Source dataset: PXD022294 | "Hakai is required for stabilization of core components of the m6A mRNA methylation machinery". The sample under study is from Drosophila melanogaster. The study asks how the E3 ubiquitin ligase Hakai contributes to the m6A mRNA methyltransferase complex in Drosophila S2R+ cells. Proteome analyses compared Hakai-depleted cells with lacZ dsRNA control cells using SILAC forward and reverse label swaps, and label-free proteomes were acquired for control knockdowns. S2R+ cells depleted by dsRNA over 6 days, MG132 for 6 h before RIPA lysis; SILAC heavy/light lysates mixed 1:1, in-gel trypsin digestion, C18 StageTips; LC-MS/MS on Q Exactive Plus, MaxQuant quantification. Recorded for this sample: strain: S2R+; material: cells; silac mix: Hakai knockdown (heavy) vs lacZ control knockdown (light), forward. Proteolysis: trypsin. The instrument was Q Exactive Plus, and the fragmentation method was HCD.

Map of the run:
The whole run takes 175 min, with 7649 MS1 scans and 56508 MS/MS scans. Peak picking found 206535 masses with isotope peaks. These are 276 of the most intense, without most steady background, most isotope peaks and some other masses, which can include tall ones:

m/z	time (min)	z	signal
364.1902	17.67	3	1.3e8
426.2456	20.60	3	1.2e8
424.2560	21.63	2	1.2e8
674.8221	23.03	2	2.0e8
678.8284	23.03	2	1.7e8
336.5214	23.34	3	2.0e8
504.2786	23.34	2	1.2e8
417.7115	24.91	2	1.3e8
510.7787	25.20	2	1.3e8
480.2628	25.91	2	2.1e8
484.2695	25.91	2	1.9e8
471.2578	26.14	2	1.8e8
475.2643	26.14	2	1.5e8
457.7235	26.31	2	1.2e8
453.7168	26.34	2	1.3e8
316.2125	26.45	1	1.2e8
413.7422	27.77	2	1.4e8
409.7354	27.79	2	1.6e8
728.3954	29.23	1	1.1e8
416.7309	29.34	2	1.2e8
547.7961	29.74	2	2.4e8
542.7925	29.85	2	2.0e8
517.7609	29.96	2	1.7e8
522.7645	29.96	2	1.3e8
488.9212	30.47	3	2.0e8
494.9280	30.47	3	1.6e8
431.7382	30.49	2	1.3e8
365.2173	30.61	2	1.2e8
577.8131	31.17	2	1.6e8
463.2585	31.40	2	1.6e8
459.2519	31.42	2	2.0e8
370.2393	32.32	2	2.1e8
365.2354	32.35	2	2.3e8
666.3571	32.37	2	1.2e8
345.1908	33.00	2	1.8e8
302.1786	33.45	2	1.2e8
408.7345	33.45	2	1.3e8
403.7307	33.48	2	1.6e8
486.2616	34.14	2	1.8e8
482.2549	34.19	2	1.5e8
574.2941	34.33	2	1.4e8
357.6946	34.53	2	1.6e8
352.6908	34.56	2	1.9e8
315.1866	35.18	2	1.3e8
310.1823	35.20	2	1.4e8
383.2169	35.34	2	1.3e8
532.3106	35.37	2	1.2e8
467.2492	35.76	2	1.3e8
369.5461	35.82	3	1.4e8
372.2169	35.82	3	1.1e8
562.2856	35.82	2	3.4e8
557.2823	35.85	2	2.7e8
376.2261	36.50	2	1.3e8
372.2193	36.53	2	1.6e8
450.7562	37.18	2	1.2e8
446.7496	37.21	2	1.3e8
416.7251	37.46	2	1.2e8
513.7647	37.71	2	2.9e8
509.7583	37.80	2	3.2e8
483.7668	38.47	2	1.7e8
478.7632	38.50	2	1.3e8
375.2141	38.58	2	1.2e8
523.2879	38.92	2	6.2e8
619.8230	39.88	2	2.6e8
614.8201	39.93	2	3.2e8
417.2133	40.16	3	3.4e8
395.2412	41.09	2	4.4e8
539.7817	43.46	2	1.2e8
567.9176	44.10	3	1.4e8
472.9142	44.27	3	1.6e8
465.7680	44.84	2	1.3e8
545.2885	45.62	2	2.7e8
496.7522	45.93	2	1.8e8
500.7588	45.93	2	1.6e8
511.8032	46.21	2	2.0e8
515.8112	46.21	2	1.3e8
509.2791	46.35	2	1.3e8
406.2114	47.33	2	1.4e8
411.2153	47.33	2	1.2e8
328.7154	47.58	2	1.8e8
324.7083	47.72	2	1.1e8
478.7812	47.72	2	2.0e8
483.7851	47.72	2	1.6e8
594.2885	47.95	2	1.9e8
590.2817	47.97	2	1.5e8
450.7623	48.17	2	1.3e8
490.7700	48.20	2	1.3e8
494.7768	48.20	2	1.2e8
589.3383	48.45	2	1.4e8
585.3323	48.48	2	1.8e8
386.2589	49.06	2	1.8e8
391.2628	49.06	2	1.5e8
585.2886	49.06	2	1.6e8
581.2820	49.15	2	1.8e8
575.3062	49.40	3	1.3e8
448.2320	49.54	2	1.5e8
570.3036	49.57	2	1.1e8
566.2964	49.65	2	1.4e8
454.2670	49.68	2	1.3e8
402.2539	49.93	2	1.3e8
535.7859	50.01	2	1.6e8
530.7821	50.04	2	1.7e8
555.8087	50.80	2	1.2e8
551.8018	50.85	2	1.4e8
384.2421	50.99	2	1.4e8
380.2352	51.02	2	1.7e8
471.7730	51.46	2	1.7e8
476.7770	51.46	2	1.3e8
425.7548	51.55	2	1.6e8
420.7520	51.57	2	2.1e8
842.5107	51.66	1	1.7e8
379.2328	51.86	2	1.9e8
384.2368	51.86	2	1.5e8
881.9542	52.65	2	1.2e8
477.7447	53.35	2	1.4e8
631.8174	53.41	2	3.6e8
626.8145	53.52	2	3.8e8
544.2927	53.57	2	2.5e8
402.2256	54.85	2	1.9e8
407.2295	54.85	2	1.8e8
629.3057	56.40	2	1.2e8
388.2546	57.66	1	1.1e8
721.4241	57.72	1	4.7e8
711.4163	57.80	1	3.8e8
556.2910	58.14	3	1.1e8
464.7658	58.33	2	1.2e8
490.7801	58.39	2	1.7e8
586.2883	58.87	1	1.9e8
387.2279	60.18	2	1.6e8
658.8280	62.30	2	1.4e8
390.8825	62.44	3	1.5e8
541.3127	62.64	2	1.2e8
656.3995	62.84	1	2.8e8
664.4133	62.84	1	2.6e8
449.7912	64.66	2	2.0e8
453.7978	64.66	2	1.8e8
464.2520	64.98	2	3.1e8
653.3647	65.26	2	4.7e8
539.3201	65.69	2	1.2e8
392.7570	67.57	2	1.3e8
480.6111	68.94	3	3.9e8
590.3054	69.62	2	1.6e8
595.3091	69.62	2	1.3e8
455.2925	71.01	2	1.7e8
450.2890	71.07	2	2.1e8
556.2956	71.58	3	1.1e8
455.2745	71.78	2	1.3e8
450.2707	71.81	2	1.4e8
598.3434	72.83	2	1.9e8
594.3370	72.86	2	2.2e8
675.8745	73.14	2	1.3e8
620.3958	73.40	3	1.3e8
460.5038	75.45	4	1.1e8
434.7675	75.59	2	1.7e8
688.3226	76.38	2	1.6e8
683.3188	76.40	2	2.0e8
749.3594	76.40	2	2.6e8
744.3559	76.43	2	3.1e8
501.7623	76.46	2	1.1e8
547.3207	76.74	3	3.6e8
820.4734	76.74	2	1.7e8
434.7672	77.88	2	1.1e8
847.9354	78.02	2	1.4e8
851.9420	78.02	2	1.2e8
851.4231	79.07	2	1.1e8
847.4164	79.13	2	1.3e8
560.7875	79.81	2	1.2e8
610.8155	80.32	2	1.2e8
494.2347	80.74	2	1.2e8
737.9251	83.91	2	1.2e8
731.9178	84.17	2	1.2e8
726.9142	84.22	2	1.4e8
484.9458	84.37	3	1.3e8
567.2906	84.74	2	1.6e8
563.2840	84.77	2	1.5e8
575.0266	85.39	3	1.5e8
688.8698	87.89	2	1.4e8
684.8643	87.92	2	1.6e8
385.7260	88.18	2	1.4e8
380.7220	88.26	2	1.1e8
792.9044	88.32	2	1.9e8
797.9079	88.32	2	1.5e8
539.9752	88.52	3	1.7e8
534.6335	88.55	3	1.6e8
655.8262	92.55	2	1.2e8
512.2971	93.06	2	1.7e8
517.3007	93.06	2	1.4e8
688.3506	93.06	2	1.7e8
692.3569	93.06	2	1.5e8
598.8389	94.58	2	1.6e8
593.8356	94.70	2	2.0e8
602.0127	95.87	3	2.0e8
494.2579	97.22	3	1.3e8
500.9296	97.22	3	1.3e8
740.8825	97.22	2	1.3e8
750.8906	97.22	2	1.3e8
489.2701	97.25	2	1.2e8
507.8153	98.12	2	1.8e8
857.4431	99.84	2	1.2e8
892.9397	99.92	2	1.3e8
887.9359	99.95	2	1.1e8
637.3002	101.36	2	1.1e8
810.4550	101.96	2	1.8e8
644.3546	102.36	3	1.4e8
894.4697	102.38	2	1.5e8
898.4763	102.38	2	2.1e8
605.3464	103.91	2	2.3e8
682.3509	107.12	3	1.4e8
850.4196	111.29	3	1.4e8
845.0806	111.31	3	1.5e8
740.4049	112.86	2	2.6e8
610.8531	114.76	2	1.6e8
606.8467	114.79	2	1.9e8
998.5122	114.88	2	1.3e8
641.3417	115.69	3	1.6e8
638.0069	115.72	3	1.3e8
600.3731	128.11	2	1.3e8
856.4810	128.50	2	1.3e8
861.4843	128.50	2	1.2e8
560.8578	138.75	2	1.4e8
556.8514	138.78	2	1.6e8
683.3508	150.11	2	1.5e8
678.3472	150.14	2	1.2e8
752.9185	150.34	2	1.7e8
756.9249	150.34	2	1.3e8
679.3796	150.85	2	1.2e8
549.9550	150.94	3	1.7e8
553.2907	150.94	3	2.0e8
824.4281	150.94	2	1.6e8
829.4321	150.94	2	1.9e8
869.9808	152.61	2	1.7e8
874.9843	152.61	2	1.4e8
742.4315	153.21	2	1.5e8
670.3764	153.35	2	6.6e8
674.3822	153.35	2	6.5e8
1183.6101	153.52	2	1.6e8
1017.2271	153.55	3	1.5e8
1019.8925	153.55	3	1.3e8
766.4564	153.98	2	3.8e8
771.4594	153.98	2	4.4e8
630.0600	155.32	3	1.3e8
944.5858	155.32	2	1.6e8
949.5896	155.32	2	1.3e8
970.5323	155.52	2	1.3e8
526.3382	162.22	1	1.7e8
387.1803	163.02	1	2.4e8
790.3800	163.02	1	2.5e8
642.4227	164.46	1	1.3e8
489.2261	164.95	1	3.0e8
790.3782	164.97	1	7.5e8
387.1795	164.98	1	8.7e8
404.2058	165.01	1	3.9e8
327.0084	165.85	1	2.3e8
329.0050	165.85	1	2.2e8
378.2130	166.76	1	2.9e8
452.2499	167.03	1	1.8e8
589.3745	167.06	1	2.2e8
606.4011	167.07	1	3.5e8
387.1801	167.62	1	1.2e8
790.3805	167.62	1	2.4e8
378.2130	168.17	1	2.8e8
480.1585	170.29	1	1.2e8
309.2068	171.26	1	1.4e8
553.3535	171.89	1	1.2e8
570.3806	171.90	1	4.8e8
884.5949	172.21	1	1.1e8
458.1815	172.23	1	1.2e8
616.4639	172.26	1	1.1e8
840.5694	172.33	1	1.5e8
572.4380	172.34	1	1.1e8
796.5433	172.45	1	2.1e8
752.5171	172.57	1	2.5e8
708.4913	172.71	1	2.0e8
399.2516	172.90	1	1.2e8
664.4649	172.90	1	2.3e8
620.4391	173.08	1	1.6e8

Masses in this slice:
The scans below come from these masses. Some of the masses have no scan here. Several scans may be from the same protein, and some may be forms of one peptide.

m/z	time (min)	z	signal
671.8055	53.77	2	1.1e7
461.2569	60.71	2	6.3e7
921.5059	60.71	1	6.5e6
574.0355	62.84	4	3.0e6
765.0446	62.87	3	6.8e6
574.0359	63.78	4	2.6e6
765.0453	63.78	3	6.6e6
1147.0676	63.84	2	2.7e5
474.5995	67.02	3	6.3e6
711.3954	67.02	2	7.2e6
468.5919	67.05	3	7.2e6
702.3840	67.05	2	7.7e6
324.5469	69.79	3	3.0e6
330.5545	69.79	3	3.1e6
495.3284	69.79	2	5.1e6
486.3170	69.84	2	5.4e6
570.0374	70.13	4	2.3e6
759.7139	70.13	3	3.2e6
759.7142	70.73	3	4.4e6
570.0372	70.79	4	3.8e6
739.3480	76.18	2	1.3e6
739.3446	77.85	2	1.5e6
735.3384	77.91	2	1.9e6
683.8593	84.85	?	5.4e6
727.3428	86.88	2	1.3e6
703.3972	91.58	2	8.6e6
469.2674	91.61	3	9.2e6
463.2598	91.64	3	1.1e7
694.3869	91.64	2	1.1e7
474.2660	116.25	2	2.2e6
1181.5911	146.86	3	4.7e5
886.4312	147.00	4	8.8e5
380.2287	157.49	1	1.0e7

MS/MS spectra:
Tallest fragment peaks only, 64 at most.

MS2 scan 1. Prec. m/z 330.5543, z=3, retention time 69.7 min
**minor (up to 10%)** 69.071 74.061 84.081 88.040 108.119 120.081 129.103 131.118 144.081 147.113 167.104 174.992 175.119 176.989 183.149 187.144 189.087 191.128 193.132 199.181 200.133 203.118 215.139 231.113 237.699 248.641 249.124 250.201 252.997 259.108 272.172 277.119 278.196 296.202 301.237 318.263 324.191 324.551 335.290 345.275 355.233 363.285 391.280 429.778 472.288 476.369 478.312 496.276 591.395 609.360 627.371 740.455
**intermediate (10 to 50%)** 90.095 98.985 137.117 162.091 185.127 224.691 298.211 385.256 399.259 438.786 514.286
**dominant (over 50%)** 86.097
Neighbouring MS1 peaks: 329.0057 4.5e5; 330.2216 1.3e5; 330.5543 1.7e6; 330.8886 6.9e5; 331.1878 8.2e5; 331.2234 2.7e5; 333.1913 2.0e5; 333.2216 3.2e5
Assigned peaks: 185.127 y1, 298.211 y2, 399.259 y3, 200.133 y3(2+), 514.286 y4, 627.371 y5, 740.455 y6, 438.786 y7(2+), 250.201 b2, 363.285 b3, 476.369 b4, 591.395 b5, 296.202 b5(2+), 191.128 y3-18(2+), 496.276 y4-18, 248.641 y4-18(2+), 609.360 y5-18, 429.778 y7-18(2+), 345.275 b3-18, 335.290 a3, 324.551 parent-18(3+), 187.144 int(TL-28), 215.139 int(TL), 478.312 int(K(+8)LID), 74.061 immonium T, 86.097 immonium L/I, 88.040 immonium D
Assignment: LK(+8)LIDTLR(+10) (0.99)
Protein: GH11341p (Rpn5, Q9V3Z4)

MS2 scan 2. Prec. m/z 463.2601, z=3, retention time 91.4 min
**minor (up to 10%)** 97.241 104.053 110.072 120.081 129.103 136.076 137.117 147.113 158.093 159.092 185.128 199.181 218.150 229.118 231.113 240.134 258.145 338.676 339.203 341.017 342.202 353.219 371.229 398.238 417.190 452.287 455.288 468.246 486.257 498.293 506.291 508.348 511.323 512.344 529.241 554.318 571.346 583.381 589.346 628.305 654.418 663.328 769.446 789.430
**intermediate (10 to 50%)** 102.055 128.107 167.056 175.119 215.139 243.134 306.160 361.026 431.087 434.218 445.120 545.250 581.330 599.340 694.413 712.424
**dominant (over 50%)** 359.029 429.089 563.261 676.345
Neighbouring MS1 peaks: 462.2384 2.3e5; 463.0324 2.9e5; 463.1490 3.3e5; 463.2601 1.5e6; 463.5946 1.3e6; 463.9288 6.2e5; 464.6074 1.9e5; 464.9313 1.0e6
Assigned peaks: 175.119 y1, 306.160 y2, 434.218 y3, 563.261 y4, 676.345 y5, 338.676 y5(2+), 789.430 y6, 258.145 b2, 486.257 b4, 599.340 b5, 712.424 b6, 158.093 y1-17, 417.190 y3-17, 545.250 y4-18, 240.134 b2-18, 339.203 b3-18, 468.246 b4-18, 581.330 b5-18, 694.413 b6-18, 102.055 a1, 571.346 a5, 215.139 int(EL-28), 229.118 int(VE), 243.134 int(EL), 342.202 int(VEL), 455.288 int(VELI), 104.053 immonium M
Assignment: EKVELILEQMR (0.99)
Protein: GH11341p (Rpn5, Q9V3Z4)

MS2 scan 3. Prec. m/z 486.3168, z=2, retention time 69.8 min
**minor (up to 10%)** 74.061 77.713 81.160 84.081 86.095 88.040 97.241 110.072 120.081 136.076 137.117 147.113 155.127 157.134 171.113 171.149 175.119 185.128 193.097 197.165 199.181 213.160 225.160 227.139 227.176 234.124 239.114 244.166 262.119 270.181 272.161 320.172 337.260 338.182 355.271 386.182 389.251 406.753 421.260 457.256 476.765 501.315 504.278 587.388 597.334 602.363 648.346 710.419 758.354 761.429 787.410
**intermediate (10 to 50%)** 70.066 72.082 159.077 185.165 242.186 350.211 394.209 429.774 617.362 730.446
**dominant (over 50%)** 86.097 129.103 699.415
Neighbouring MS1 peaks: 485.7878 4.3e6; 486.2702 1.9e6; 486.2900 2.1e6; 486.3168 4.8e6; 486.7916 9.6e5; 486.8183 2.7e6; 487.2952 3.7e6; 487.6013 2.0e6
Assigned peaks: 175.119 y1, 389.251 y3, 504.278 y4, 617.362 y5, 730.446 y6, 429.774 y7(2+), 242.186 b2, 355.271 b3, 421.260 y7-17(2+), 225.160 b2-17, 337.260 b3-18, 74.061 immonium T, 84.081 immonium K-17, 86.097 immonium L/I, 88.040 immonium D
Assignment: LKLIDTLR (0.99)
Protein: GH11341p (Rpn5, Q9V3Z4)

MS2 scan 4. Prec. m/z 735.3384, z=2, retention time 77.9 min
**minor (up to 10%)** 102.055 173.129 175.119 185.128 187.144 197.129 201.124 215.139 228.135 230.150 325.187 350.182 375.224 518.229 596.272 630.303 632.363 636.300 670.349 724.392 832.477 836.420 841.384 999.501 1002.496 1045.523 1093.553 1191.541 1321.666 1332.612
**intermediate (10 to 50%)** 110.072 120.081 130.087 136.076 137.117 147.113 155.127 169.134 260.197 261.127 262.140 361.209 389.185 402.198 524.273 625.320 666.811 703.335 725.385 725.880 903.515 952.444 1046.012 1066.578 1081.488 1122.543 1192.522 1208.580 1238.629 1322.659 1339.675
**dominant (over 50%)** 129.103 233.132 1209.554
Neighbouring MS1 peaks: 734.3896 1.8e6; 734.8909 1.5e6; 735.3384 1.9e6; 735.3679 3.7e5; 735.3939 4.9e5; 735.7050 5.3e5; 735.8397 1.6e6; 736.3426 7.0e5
Assigned peaks: 147.113 y1, 262.140 y2, 361.209 y3, 524.273 y4, 625.320 y5, 724.392 y6, 952.444 y7, 1081.488 y8, 1209.554 y9, 261.127 b2, 389.185 b3, 518.229 b4, 129.103 y1-18, 130.087 y1-17, 1191.541 y9-18, 1192.522 y9-17, 596.272 y9-18(2+), 197.129 b2-64, 325.187 b3-64, 233.132 a2, 703.335 parent-64(2+), 173.129 int(VT-28), 201.124 int(VT), 102.055 immonium E, 136.076 immonium Y
Assignment: M(ox)IQEC(nem)VTYVDK (0.99)
Protein: GH11341p (Rpn5, Q9V3Z4)
Likely also present: KTGDYASLSGIDLK/2 at m/z 734.39, with 230.150 b2, 260.197 y2, 375.224 y3, 402.198 b4, 632.363 y6, 636.300 b6, 832.477 y8, 836.420 b8, 903.515 y9, 1066.578 y10, 1093.553 b11, 1208.580 b12, 1238.629 y12, 1321.666 b13, 1339.675 y13

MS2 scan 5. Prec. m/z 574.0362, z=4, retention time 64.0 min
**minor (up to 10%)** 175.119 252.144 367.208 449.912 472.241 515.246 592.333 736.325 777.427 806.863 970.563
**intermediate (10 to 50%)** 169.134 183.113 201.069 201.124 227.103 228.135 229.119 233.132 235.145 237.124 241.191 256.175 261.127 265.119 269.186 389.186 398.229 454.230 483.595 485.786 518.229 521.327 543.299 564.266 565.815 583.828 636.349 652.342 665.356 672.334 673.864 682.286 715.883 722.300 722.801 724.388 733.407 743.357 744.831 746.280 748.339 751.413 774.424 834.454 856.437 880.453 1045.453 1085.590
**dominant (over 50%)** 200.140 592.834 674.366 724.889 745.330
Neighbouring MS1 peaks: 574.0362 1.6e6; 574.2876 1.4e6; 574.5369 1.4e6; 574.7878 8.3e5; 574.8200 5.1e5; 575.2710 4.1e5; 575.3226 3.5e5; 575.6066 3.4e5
Relative to scan 4, this peptide measures about 823.45 Da heavier. The peaks in common include that scan's b2, b3 and b4. Moved by the same mass: scan 4's y1 to 970.563 (y8 here), y2 to 1085.590 (y9 here).
Assigned peaks: 256.175 y2, 521.327 y4, 636.349 y5, 733.407 y6, 367.208 y6(2+), 834.454 y7, 970.563 y8, 485.786 y8(2+), 1085.590 y9, 543.299 y9(2+), 592.834 y10(2+), 674.366 y11(2+), 449.912 y11(3+), 724.889 y12(2+), 483.595 y12(3+), 774.424 y13(2+), 261.127 b2, 389.186 b3, 518.229 b4, 746.280 b5, 583.828 y10-18(2+), 665.356 y11-18(2+), 715.883 y12-18(2+), 454.230 b4-64, 682.286 b5-64, 233.132 a2, 183.113 int(VT-18), 201.124 int(VT), 237.124 int(TY-28), 252.144 int(DK(+8)), 265.119 int(TY)
Assignment: M(ox)IQEC(nem)VTYVDK(+8)TPDK(+8)ETK(+8) (0.99)
Protein: GH11341p (Rpn5, Q9V3Z4)

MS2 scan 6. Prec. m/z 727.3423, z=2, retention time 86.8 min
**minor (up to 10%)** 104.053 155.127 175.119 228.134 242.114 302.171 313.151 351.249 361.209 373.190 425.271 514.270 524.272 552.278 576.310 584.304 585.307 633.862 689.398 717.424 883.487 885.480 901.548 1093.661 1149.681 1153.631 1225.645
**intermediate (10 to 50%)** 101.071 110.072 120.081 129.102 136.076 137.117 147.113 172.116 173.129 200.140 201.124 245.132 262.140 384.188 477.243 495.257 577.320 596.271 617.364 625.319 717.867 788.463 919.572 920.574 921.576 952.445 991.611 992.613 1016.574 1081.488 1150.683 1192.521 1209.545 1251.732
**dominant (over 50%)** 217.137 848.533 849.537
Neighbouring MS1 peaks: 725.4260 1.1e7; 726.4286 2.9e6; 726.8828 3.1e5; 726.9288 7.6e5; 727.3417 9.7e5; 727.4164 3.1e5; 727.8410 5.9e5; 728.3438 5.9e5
Against scan 4, this peptide measures about 15.99 Da lighter. Recurring here: that scan's y1, y2, y3, y4, y5, y7, y8 and y9. Shifted by that mass: scan 4's b2 to 245.132, b3 to 373.190.
Assigned peaks: 147.113 y1, 262.140 y2, 361.209 y3, 524.272 y4, 625.319 y5, 952.445 y7, 1081.488 y8, 1209.545 y9, 245.132 b2, 373.190 b3, 129.102 y1-18, 596.271 y9-18(2+), 217.137 a2, 101.071 immonium Q, 104.053 immonium M, 136.076 immonium Y
Assignment: MIQEC(nem)VTYVDK (0.99)
Protein: GH11341p (Rpn5, Q9V3Z4)

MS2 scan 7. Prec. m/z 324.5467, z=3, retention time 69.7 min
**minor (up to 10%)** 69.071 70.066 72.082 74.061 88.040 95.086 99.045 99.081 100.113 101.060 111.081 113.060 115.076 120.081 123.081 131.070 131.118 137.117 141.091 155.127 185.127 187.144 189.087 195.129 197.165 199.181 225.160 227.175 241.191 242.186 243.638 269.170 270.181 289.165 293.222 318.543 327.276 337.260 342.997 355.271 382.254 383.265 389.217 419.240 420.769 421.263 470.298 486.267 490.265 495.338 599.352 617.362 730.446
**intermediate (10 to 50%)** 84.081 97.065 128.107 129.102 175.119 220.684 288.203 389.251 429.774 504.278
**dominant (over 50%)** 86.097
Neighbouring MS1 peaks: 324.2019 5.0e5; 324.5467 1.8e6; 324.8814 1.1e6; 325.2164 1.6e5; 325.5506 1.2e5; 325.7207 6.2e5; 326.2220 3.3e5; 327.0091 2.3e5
Same neutral mass as scan 3, at another charge and at about the same time. Recurring here: scan 3's b2, b3, y1, y3, y4, y5, y6 and y7(2+).
Assigned peaks: 175.119 y1, 288.203 y2, 389.251 y3, 195.129 y3(2+), 504.278 y4, 617.362 y5, 730.446 y6, 429.774 y7(2+), 242.186 b2, 355.271 b3, 486.267 y4-18, 243.638 y4-18(2+), 599.352 y5-18, 420.769 y7-18(2+), 421.263 y7-17(2+), 225.160 b2-17, 337.260 b3-18, 327.276 a3, 318.543 parent-18(3+), 199.181 int(LI-28), 227.175 int(LI), 470.298 int(KLID), 74.061 immonium T, 84.081 immonium K-17, 86.097 immonium L/I, 88.040 immonium D
Assignment: LKLIDTLR (0.99)
Protein: GH11341p (Rpn5, Q9V3Z4)

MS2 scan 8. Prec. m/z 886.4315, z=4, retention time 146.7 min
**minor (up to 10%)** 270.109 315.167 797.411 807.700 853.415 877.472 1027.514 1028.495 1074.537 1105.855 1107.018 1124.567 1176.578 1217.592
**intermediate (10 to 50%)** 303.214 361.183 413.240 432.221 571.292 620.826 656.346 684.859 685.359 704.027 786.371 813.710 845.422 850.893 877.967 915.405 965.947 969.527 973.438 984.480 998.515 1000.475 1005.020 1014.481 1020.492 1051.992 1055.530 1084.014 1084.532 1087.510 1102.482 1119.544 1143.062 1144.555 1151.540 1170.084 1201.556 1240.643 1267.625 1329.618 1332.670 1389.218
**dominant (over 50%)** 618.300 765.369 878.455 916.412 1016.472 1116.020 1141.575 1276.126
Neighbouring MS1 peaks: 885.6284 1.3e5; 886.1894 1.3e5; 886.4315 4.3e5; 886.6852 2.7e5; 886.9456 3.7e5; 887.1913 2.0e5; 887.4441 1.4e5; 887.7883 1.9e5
Assigned peaks: 303.214 y2, 973.438 y8, 1102.482 y9, 1201.556 y10, 1329.618 y11, 786.371 y13(2+), 850.893 y14(2+), 916.412 y15(2+), 965.947 y16(2+), 1016.472 y17(2+), 1051.992 y18(2+), 1087.510 y19(2+), 1116.020 y20(2+), 1151.540 y21(2+), 1105.855 y31(3+), 413.240 b4, 969.527 b9, 1141.575 b11, 571.292 b11(2+), 1240.643 b12, 620.826 b12(2+), 656.346 b13(2+), 684.859 b14(2+), 984.480 y17-64(2+), 1107.018 y20-18(2+), 1119.544 y21-64(2+), 797.411 b17-18(2+), 1276.126 b25-18(2+), 685.359 b14(2+) 13C
Assignment: ILADIKEADGDVAGAATVMEELQVETYGSM(ox)DKR via the M+1 peak (0.99)
Protein: GH11341p (Rpn5, Q9V3Z4)

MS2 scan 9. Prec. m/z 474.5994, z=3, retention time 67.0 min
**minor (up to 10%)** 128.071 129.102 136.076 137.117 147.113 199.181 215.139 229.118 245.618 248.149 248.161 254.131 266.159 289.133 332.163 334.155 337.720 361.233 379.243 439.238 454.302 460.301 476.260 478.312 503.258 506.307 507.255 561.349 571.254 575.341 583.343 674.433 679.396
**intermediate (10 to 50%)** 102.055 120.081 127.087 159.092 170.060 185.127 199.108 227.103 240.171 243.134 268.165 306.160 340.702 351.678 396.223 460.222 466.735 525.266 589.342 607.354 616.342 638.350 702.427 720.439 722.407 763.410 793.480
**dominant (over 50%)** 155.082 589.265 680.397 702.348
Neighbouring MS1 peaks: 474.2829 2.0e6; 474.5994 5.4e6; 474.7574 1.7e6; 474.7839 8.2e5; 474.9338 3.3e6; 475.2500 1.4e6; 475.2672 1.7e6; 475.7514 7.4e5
Assigned peaks: 185.127 y1, 332.163 y2, 460.222 y3, 589.265 y4, 702.348 y5, 351.678 y5(2+), 266.159 b2, 607.354 b5, 720.439 b6, 268.165 y2-64, 396.223 y3-64, 525.266 y4-64, 571.254 y4-18, 638.350 y5-64, 248.149 b2-18, 476.260 b4-18, 589.342 b5-18, 702.427 b6-18, 102.055 a1, 478.312 int(K(+8)VEL)
Assignment: EK(+8)VELILEQM(ox)R(+10) (0.99)
Protein: GH11341p (Rpn5, Q9V3Z4)

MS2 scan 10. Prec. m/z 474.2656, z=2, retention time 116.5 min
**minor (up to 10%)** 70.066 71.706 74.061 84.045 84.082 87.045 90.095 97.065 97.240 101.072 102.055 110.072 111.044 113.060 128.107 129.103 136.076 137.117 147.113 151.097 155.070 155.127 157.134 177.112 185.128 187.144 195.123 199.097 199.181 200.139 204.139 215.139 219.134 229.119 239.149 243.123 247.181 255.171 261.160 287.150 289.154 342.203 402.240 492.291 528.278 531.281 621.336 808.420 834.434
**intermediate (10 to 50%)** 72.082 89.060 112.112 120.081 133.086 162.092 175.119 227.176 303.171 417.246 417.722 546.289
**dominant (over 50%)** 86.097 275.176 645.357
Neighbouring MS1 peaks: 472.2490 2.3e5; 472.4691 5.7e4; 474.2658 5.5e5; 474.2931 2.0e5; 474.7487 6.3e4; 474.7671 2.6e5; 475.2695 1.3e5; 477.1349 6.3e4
Assigned peaks: 175.119 y1, 417.246 y3, 546.289 y4, 645.357 y5, 808.420 y6, 303.171 b2, 402.240 b3, 531.281 b4, 528.278 y4-18, 112.112 a1, 275.176 a2, 229.119 int(VE), 342.203 int(VEI), 72.082 immonium V, 84.045 immonium E-18, 86.097 immonium L/I, 102.055 immonium E, 136.076 immonium Y
Assignment: (+26)-IYVEIER (0.60) or another sequence or form (0.40)
Protein: GH11341p (Rpn5, Q9V3Z4), if the peptide is right

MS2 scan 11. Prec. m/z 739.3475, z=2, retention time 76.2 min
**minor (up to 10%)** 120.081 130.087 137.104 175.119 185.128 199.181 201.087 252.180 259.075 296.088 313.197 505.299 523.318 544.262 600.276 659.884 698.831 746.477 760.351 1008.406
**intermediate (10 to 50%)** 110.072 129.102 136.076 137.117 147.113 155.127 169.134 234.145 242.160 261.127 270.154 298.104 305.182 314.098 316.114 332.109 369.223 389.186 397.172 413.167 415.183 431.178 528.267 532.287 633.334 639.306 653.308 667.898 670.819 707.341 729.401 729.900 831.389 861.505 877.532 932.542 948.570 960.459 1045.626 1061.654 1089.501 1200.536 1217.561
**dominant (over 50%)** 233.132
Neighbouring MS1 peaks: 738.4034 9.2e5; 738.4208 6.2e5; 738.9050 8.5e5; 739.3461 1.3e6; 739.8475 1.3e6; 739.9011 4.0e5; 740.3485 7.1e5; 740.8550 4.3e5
Against scan 4, the neutral mass is about 8.02 Da heavier. Recurring here: scan 4's b2 and b3. Shifted by that mass: that scan's y1 to 155.127, y2 to 270.154, y3 to 369.223, y4 to 532.287, y5 to 633.334.
Assigned peaks: 155.127 y1, 270.154 y2, 369.223 y3, 532.287 y4, 633.334 y5, 960.459 y7, 1089.501 y8, 1217.561 y9, 261.127 b2, 389.186 b3, 137.117 y1-18, 1200.536 y9-17, 600.276 y9-18(2+), 233.132 a2, 707.341 parent-64(2+), 136.076 immonium Y
Assignment: M(ox)IQEC(nem)VTYVDK(+8) (0.99)
Protein: GH11341p (Rpn5, Q9V3Z4)

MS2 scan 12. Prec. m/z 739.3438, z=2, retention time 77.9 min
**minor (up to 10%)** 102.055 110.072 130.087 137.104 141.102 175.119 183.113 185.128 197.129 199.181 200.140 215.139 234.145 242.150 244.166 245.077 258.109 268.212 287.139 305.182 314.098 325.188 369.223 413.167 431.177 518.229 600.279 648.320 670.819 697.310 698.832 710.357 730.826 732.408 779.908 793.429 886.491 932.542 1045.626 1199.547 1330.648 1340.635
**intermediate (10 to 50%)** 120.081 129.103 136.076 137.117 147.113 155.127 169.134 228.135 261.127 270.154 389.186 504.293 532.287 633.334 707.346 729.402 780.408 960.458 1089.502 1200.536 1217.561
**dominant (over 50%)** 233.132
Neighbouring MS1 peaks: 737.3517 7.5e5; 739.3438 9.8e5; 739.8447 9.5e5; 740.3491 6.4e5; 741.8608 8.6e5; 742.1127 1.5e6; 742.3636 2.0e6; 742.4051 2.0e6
Same precursor as scan 11, but 2 min later. Recurring here: scan 11's y1, y2, y3, y4, y5, y7, y8 and y9.
Assigned peaks: 155.127 y1, 270.154 y2, 369.223 y3, 532.287 y4, 633.334 y5, 732.408 y6, 960.458 y7, 1089.502 y8, 1217.561 y9, 1330.648 y10, 261.127 b2, 389.186 b3, 518.229 b4, 137.117 y1-18, 1199.547 y9-18, 1200.536 y9-17, 600.279 y9-18(2+), 197.129 b2-64, 325.188 b3-64, 233.132 a2, 707.346 parent-64(2+), 730.826 parent-17(2+), 242.150 int(IQ), 258.109 int(QE), 102.055 immonium E, 136.076 immonium Y
Assignment: M(ox)IQEC(nem)VTYVDK(+8) (0.99)
Protein: GH11341p (Rpn5, Q9V3Z4)

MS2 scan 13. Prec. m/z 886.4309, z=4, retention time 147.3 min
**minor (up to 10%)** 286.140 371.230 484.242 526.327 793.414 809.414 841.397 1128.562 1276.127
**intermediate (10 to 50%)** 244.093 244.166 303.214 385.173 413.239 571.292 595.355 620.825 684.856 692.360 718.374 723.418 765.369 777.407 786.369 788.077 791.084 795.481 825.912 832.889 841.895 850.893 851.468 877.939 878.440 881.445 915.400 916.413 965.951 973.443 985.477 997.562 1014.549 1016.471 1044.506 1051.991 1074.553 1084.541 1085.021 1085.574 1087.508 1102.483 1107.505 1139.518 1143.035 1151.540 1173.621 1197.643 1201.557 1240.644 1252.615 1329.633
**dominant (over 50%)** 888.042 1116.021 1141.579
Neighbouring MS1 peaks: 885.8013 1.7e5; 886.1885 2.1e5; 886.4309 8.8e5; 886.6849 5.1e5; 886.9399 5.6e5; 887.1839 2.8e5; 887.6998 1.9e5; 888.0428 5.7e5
Assigned peaks: 303.214 y2, 973.443 y8, 1102.483 y9, 1201.557 y10, 786.369 y13(2+), 850.893 y14(2+), 916.413 y15(2+), 965.951 y16(2+), 1016.471 y17(2+), 1051.991 y18(2+), 1087.508 y19(2+), 1116.021 y20(2+), 1151.540 y21(2+), 413.239 b4, 526.327 b5, 1141.579 b11, 571.292 b11(2+), 1240.644 b12, 620.825 b12(2+), 684.856 b14(2+), 841.895 y14-18(2+), 1107.505 y20-17(2+), 1143.035 y21-17(2+), 1276.127 b25-18(2+), 244.093 int(ADG), 286.140 int(DVA), 371.230 int(IKE)
Assignment: ILADIKEADGDVAGAATVMEELQVETYGSM(ox)DKR via the M+1 peak (0.99)
Protein: GH11341p (Rpn5, Q9V3Z4)

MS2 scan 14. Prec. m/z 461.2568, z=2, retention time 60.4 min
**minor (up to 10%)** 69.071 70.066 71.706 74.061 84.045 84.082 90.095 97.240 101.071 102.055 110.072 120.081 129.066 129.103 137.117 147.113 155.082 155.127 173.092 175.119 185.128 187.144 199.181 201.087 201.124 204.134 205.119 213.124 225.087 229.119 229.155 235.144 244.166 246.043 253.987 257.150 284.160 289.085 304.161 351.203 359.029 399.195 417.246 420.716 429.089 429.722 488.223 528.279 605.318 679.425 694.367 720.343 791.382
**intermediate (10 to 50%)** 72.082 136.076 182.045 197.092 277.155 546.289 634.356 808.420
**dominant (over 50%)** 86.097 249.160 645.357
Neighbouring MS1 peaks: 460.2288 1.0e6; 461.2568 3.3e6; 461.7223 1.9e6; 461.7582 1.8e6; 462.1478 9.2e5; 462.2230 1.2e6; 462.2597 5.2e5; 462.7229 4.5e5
Assigned peaks: 175.119 y1, 304.161 y2, 417.246 y3, 546.289 y4, 645.357 y5, 808.420 y6, 277.155 b2, 528.279 y4-18, 249.160 a2, 201.124 int(VE-28), 229.119 int(VE), 72.082 immonium V, 84.045 immonium E-18, 86.097 immonium L/I, 102.055 immonium E, 136.076 immonium Y
Assignment: IYVEIER (0.99)
Protein: GH11341p (Rpn5, Q9V3Z4)

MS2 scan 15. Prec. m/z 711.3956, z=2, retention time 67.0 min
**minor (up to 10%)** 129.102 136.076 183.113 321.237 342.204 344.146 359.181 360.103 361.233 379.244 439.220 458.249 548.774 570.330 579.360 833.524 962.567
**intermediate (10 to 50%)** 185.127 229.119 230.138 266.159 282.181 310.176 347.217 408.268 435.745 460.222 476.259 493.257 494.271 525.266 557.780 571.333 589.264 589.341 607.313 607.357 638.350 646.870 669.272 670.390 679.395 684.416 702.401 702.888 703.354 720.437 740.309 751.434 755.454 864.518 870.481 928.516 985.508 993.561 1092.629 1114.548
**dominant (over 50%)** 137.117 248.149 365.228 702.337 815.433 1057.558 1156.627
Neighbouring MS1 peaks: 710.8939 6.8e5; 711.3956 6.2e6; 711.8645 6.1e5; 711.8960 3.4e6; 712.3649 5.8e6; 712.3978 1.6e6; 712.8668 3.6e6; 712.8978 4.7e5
The same neutral mass as scan 9, in a different charge state and at about the same time. Shared peaks include that scan's b2, b5, b6, y1, y3 and y4.
Assigned peaks: 185.127 y1, 460.222 y3, 589.264 y4, 815.433 y6, 928.516 y7, 1057.558 y8, 1156.627 y9, 646.870 y10(2+), 266.159 b2, 365.228 b3, 494.271 b4, 607.357 b5, 720.437 b6, 833.524 b7, 962.567 b8, 525.266 y4-64, 638.350 y5-64, 751.434 y6-64, 864.518 y7-64, 993.561 y8-64, 1092.629 y9-64, 248.149 b2-18, 347.217 b3-18, 476.259 b4-18, 589.341 b5-18, 579.360 a5, 679.395 parent-64(2+), 229.119 int(VE), 342.204 int(VEL)
Assignment: EK(+8)VELILEQM(ox)R(+10) (0.99)
Protein: GH11341p (Rpn5, Q9V3Z4)

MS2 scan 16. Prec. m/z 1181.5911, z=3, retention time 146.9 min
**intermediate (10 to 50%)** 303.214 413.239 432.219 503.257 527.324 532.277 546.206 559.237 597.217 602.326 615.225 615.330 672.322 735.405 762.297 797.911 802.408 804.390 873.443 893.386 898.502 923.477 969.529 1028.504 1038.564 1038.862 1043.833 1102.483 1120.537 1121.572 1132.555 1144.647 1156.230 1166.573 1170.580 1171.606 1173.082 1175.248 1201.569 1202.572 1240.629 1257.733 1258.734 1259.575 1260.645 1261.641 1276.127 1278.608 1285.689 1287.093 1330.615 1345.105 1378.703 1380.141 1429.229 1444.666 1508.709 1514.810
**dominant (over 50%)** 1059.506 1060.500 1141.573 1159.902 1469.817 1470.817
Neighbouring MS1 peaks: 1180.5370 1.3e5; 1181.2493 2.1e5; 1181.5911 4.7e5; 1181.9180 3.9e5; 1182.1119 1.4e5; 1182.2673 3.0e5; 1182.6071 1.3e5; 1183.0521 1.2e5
Assigned peaks: 303.214 y2, 1102.483 y9, 1201.569 y10, 1287.093 y24(2+), 1380.141 y26(2+), 1444.666 y27(2+), 1508.709 y28(2+), 413.239 b4, 969.529 b9, 1141.573 b11, 1240.629 b12, 1378.703 y12-64, 1278.608 y24-17(2+), 797.911 b17-17(2+), 1276.127 b25-18(2+), 1159.902 parent-64(3+), 1175.248 parent-18(3+), 1202.572 y10 13C
Assignment: ILADIKEADGDVAGAATVMEELQVETYGSM(ox)DKR via the M+1 peak (0.90)
Protein: GH11341p (Rpn5, Q9V3Z4)

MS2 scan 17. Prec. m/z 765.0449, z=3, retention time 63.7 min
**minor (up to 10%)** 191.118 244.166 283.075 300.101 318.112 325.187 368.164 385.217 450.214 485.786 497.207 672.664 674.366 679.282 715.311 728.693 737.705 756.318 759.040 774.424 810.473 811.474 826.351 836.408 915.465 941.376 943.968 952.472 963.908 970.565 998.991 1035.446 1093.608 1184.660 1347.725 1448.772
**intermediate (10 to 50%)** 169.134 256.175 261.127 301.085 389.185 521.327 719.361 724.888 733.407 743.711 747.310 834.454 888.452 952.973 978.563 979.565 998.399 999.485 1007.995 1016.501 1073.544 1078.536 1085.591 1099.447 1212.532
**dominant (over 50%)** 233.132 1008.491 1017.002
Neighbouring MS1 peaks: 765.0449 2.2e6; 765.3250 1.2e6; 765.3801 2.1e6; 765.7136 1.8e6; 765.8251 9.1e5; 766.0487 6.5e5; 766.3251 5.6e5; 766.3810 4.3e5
The same neutral mass as scan 5, in a different charge state and at about the same time. Recurring here: scan 5's y6, y7, y8, y8(2+), y9, y11(2+), y12(2+) and y13(2+).
Assigned peaks: 256.175 y2, 385.217 y3, 521.327 y4, 733.407 y6, 834.454 y7, 970.565 y8, 485.786 y8(2+), 1085.591 y9, 1184.660 y10, 1347.725 y11, 674.366 y11(2+), 1448.772 y12, 724.888 y12(2+), 774.424 y13(2+), 888.452 y14(2+), 952.973 y15(2+), 1017.002 y16(2+), 1073.544 y17(2+), 261.127 b2, 389.185 b3, 943.968 y15-18(2+), 1007.995 y16-18(2+), 1008.491 y16-17(2+), 325.187 b3-64, 233.132 a2, 743.711 parent-64(3+), 759.040 parent-18(3+)
Assignment: M(ox)IQEC(nem)VTYVDK(+8)TPDK(+8)ETK(+8) (0.99)
Protein: GH11341p (Rpn5, Q9V3Z4)

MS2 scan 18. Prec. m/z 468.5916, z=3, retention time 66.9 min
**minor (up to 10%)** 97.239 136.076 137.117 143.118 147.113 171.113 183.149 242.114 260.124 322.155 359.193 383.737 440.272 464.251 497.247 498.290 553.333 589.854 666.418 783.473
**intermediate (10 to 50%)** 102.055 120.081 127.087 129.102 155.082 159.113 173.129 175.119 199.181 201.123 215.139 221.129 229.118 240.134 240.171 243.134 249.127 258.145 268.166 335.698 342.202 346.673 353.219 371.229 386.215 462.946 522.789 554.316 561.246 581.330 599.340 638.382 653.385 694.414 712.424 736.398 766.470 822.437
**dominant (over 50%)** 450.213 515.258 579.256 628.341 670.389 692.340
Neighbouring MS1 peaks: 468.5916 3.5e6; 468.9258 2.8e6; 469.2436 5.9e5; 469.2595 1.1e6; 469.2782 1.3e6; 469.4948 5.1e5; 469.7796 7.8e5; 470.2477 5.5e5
Relative to scan 2, the neutral mass is about 15.99 Da heavier. The peaks in common include scan 2's b2, b5, b6 and y1. Shifted by that mass, divided by the ion's charge: scan 2's y2 to 322.155, y3 to 450.213, y4 to 579.256, y5 to 692.340, y5(2+) to 346.673.
Assigned peaks: 175.119 y1, 322.155 y2, 450.213 y3, 579.256 y4, 692.340 y5, 346.673 y5(2+), 258.145 b2, 599.340 b5, 712.424 b6, 386.215 y3-64, 515.258 y4-64, 561.246 y4-18, 628.341 y5-64, 240.134 b2-18, 581.330 b5-18, 694.414 b6-18, 102.055 a1, 342.202 int(VEL)
Assignment: EKVELILEQM(ox)R (0.99)
Protein: GH11341p (Rpn5, Q9V3Z4)

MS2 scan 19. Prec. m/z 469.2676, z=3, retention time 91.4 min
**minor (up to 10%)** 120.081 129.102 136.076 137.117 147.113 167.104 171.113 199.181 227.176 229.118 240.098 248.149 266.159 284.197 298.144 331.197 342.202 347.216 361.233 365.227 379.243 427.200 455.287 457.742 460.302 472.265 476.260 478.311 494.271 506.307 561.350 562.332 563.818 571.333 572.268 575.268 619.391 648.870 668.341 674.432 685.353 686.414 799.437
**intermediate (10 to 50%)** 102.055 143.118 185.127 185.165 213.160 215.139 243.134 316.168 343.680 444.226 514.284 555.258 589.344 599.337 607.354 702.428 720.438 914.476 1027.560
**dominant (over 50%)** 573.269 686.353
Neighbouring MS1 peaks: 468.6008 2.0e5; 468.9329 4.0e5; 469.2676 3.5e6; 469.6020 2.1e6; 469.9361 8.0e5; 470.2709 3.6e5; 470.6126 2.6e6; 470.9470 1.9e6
Compared with scan 9, this peptide measures about 16.00 Da lighter. Recurring here: scan 9's b2, b5, b6 and y1. Shifted by that mass, divided by the ion's charge: that scan's y2 to 316.168, y3 to 444.226, y4 to 573.269, y5 to 686.353, y5(2+) to 343.680.
Assigned peaks: 185.127 y1, 316.168 y2, 444.226 y3, 573.269 y4, 686.353 y5, 343.680 y5(2+), 799.437 y6, 266.159 b2, 365.227 b3, 494.271 b4, 607.354 b5, 720.438 b6, 427.200 y3-17, 555.258 y4-18, 668.341 y5-18, 248.149 b2-18, 347.216 b3-18, 476.260 b4-18, 589.344 b5-18, 702.428 b6-18, 102.055 a1, 199.181 int(LI-28), 215.139 int(EL-28), 227.176 int(LI), 229.118 int(VE), 243.134 int(EL), 342.202 int(VEL), 455.287 int(VELI), 478.311 int(K(+8)VEL)
Assignment: EK(+8)VELILEQMR(+10) (0.99)
Protein: GH11341p (Rpn5, Q9V3Z4)

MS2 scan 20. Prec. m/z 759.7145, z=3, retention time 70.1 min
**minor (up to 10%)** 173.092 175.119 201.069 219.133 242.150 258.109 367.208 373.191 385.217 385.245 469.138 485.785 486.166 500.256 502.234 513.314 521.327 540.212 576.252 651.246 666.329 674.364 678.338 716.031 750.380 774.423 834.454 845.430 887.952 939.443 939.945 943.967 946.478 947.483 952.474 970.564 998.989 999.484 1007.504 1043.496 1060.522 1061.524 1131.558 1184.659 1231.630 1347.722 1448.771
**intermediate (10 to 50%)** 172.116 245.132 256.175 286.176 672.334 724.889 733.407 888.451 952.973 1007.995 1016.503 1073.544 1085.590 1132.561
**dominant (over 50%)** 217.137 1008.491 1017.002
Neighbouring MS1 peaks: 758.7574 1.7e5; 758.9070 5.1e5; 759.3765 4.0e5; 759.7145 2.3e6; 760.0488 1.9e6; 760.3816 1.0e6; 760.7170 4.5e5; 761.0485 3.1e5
Against scan 17, this peptide measures about 15.99 Da lighter. Shared peaks include that scan's y11(2+), y12, y12(2+), y13(2+), y14(2+), y15(2+), y16(2+) and y17(2+). Shifted by that mass: that scan's b2 to 245.132, b3 to 373.191.
Assigned peaks: 256.175 y2, 385.217 y3, 521.327 y4, 733.407 y6, 367.208 y6(2+), 834.454 y7, 970.564 y8, 485.785 y8(2+), 1085.590 y9, 1184.659 y10, 1347.722 y11, 674.364 y11(2+), 1448.771 y12, 724.889 y12(2+), 774.423 y13(2+), 888.451 y14(2+), 952.973 y15(2+), 1017.002 y16(2+), 678.338 y16(3+), 1073.544 y17(2+), 716.031 y17(3+), 245.132 b2, 373.191 b3, 502.234 b4, 943.967 y15-18(2+), 1007.995 y16-18(2+), 1008.491 y16-17(2+), 217.137 a2, 242.150 int(IQ), 258.109 int(QE), 486.166 int(QEC(nem))
Assignment: MIQEC(nem)VTYVDK(+8)TPDK(+8)ETK(+8) (0.99)
Protein: GH11341p (Rpn5, Q9V3Z4)

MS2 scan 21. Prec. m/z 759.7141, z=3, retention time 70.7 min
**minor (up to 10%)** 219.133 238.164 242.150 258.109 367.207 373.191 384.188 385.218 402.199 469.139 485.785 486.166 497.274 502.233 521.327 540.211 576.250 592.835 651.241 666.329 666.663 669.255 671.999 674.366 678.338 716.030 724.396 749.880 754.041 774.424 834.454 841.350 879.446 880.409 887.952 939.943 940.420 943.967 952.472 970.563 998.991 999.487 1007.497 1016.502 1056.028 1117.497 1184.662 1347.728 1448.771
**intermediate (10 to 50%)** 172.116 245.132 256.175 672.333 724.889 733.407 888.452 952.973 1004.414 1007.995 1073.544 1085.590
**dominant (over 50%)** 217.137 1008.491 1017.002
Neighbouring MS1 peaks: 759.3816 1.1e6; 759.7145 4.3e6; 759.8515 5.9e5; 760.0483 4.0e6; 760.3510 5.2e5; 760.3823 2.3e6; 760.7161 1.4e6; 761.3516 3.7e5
Same precursor as scan 20. Shared peaks include scan 20's y12(2+), y13(2+), y14(2+), y15(2+), y16(2+), y16(3+), y17(2+) and y17(3+).
Assigned peaks: 256.175 y2, 385.218 y3, 521.327 y4, 733.407 y6, 367.207 y6(2+), 834.454 y7, 970.563 y8, 485.785 y8(2+), 1085.590 y9, 1184.662 y10, 592.835 y10(2+), 1347.728 y11, 674.366 y11(2+), 1448.771 y12, 724.889 y12(2+), 774.424 y13(2+), 888.452 y14(2+), 952.973 y15(2+), 1017.002 y16(2+), 678.338 y16(3+), 1073.544 y17(2+), 716.030 y17(3+), 245.132 b2, 373.191 b3, 502.233 b4, 238.164 y2-18, 879.446 y14-18(2+), 943.967 y15-18(2+), 1007.995 y16-18(2+), 1008.491 y16-17(2+), 217.137 a2, 754.041 parent-17(3+), 242.150 int(IQ), 258.109 int(QE), 486.166 int(QEC(nem))
Assignment: MIQEC(nem)VTYVDK(+8)TPDK(+8)ETK(+8) (0.99)
Protein: GH11341p (Rpn5, Q9V3Z4)

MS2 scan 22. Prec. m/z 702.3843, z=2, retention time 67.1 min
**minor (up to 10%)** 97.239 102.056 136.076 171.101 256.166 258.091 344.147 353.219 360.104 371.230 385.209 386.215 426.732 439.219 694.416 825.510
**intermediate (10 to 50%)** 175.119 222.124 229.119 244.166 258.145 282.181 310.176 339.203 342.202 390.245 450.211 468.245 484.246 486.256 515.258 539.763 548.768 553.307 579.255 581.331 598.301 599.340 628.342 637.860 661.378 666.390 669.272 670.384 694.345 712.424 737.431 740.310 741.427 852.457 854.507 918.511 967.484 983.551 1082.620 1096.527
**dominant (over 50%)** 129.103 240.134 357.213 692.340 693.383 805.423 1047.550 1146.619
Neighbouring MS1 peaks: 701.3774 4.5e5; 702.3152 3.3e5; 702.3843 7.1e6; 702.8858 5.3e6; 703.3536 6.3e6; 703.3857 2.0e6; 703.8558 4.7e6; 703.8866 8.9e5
The same neutral mass as scan 18, in a different charge state and at about the same time. Recurring here: that scan's b2, b5, b6, y1, y3, y4 and y5.
Assigned peaks: 175.119 y1, 450.211 y3, 579.255 y4, 692.340 y5, 805.423 y6, 918.511 y7, 1047.550 y8, 1146.619 y9, 637.860 y10(2+), 258.145 b2, 357.213 b3, 486.256 b4, 599.340 b5, 712.424 b6, 825.510 b7, 386.215 y3-64, 515.258 y4-64, 628.342 y5-64, 741.427 y6-64, 854.507 y7-64, 983.551 y8-64, 1082.620 y9-64, 240.134 b2-18, 339.203 b3-18, 468.245 b4-18, 581.331 b5-18, 694.416 b6-18, 102.056 a1, 670.384 parent-64(2+), 693.383 parent-18(2+), 229.119 int(VE), 342.202 int(VEL)
Assignment: EKVELILEQM(ox)R (0.99)
Protein: GH11341p (Rpn5, Q9V3Z4)

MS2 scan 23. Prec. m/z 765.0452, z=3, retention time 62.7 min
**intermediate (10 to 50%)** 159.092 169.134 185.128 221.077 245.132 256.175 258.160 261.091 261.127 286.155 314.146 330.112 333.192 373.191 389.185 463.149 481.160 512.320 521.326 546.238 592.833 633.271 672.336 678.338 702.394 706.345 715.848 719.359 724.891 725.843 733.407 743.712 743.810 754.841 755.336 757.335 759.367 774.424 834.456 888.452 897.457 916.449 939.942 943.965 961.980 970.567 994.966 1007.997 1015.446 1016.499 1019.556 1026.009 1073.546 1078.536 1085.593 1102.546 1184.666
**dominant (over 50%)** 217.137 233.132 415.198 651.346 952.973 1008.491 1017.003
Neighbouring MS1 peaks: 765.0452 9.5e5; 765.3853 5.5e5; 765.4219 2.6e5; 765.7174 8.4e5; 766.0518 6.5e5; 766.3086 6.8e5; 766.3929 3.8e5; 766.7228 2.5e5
The same precursor as scan 17. Recurring here: scan 17's y9, y10, y12(2+), y13(2+), y14(2+), y15(2+), y16(2+) and y17(2+).
Assigned peaks: 256.175 y2, 521.326 y4, 733.407 y6, 834.456 y7, 970.567 y8, 1085.593 y9, 1184.666 y10, 592.833 y10(2+), 724.891 y12(2+), 774.424 y13(2+), 888.452 y14(2+), 952.973 y15(2+), 1017.003 y16(2+), 678.338 y16(3+), 1073.546 y17(2+), 261.127 b2, 389.185 b3, 943.965 y15-18(2+), 1007.997 y16-18(2+), 1008.491 y16-17(2+), 233.132 a2, 743.712 parent-64(3+), 759.367 parent-17(3+)
Assignment: M(ox)IQEC(nem)VTYVDK(+8)TPDK(+8)ETK(+8) (0.99)
Protein: GH11341p (Rpn5, Q9V3Z4)

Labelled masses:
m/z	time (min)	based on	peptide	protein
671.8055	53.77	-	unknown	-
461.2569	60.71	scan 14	IYVEIER	Rpn5
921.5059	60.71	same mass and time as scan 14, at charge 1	IYVEIER	Rpn5
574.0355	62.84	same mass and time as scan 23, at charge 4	M(ox)IQEC(nem)VTYVDK(+8)TPDK(+8)ETK(+8)	Rpn5
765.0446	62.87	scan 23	M(ox)IQEC(nem)VTYVDK(+8)TPDK(+8)ETK(+8)	Rpn5
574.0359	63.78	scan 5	M(ox)IQEC(nem)VTYVDK(+8)TPDK(+8)ETK(+8)	Rpn5
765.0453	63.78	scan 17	M(ox)IQEC(nem)VTYVDK(+8)TPDK(+8)ETK(+8)	Rpn5
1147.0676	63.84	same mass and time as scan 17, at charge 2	M(ox)IQEC(nem)VTYVDK(+8)TPDK(+8)ETK(+8)	Rpn5
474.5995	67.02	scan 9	EK(+8)VELILEQM(ox)R(+10)	Rpn5
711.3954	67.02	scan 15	EK(+8)VELILEQM(ox)R(+10)	Rpn5
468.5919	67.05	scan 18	EKVELILEQM(ox)R	Rpn5
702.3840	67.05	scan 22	EKVELILEQM(ox)R	Rpn5
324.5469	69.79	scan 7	LKLIDTLR	Rpn5
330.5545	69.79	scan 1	LK(+8)LIDTLR(+10)	Rpn5
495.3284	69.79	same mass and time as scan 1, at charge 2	LK(+8)LIDTLR(+10)	Rpn5
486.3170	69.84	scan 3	LKLIDTLR	Rpn5
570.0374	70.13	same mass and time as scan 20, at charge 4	MIQEC(nem)VTYVDK(+8)TPDK(+8)ETK(+8)	Rpn5
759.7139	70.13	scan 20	MIQEC(nem)VTYVDK(+8)TPDK(+8)ETK(+8)	Rpn5
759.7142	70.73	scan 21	MIQEC(nem)VTYVDK(+8)TPDK(+8)ETK(+8)	Rpn5
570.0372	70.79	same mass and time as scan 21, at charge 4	MIQEC(nem)VTYVDK(+8)TPDK(+8)ETK(+8)	Rpn5
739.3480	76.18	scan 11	M(ox)IQEC(nem)VTYVDK(+8)	Rpn5
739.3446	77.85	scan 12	M(ox)IQEC(nem)VTYVDK(+8)	Rpn5
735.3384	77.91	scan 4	M(ox)IQEC(nem)VTYVDK	Rpn5
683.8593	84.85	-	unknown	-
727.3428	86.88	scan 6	MIQEC(nem)VTYVDK	Rpn5
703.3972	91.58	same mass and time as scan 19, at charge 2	EK(+8)VELILEQMR(+10)	Rpn5
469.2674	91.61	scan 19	EK(+8)VELILEQMR(+10)	Rpn5
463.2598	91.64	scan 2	EKVELILEQMR	Rpn5
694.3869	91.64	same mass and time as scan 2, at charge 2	EKVELILEQMR	Rpn5
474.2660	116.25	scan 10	(+26)-IYVEIER (uncertain)	Rpn5, if the peptide is right
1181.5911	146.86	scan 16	ILADIKEADGDVAGAATVMEELQVETYGSM(ox)DKR via the M+1 peak	Rpn5
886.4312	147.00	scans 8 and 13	ILADIKEADGDVAGAATVMEELQVETYGSM(ox)DKR via the M+1 peak	Rpn5
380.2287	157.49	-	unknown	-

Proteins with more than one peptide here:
- Scans 1, 2, 3, 4, 5, 6, 7, 8, 9, 11, 12, 13, 14, 15, 16, 17, 18, 19, 20, 21, 22 and 23: 6 peptides of GH11341p (Rpn5, Q9V3Z4). These scans cover residues 104-129, 136-142 and 148-191 of its 502 residues. Scan 10 may belong here too.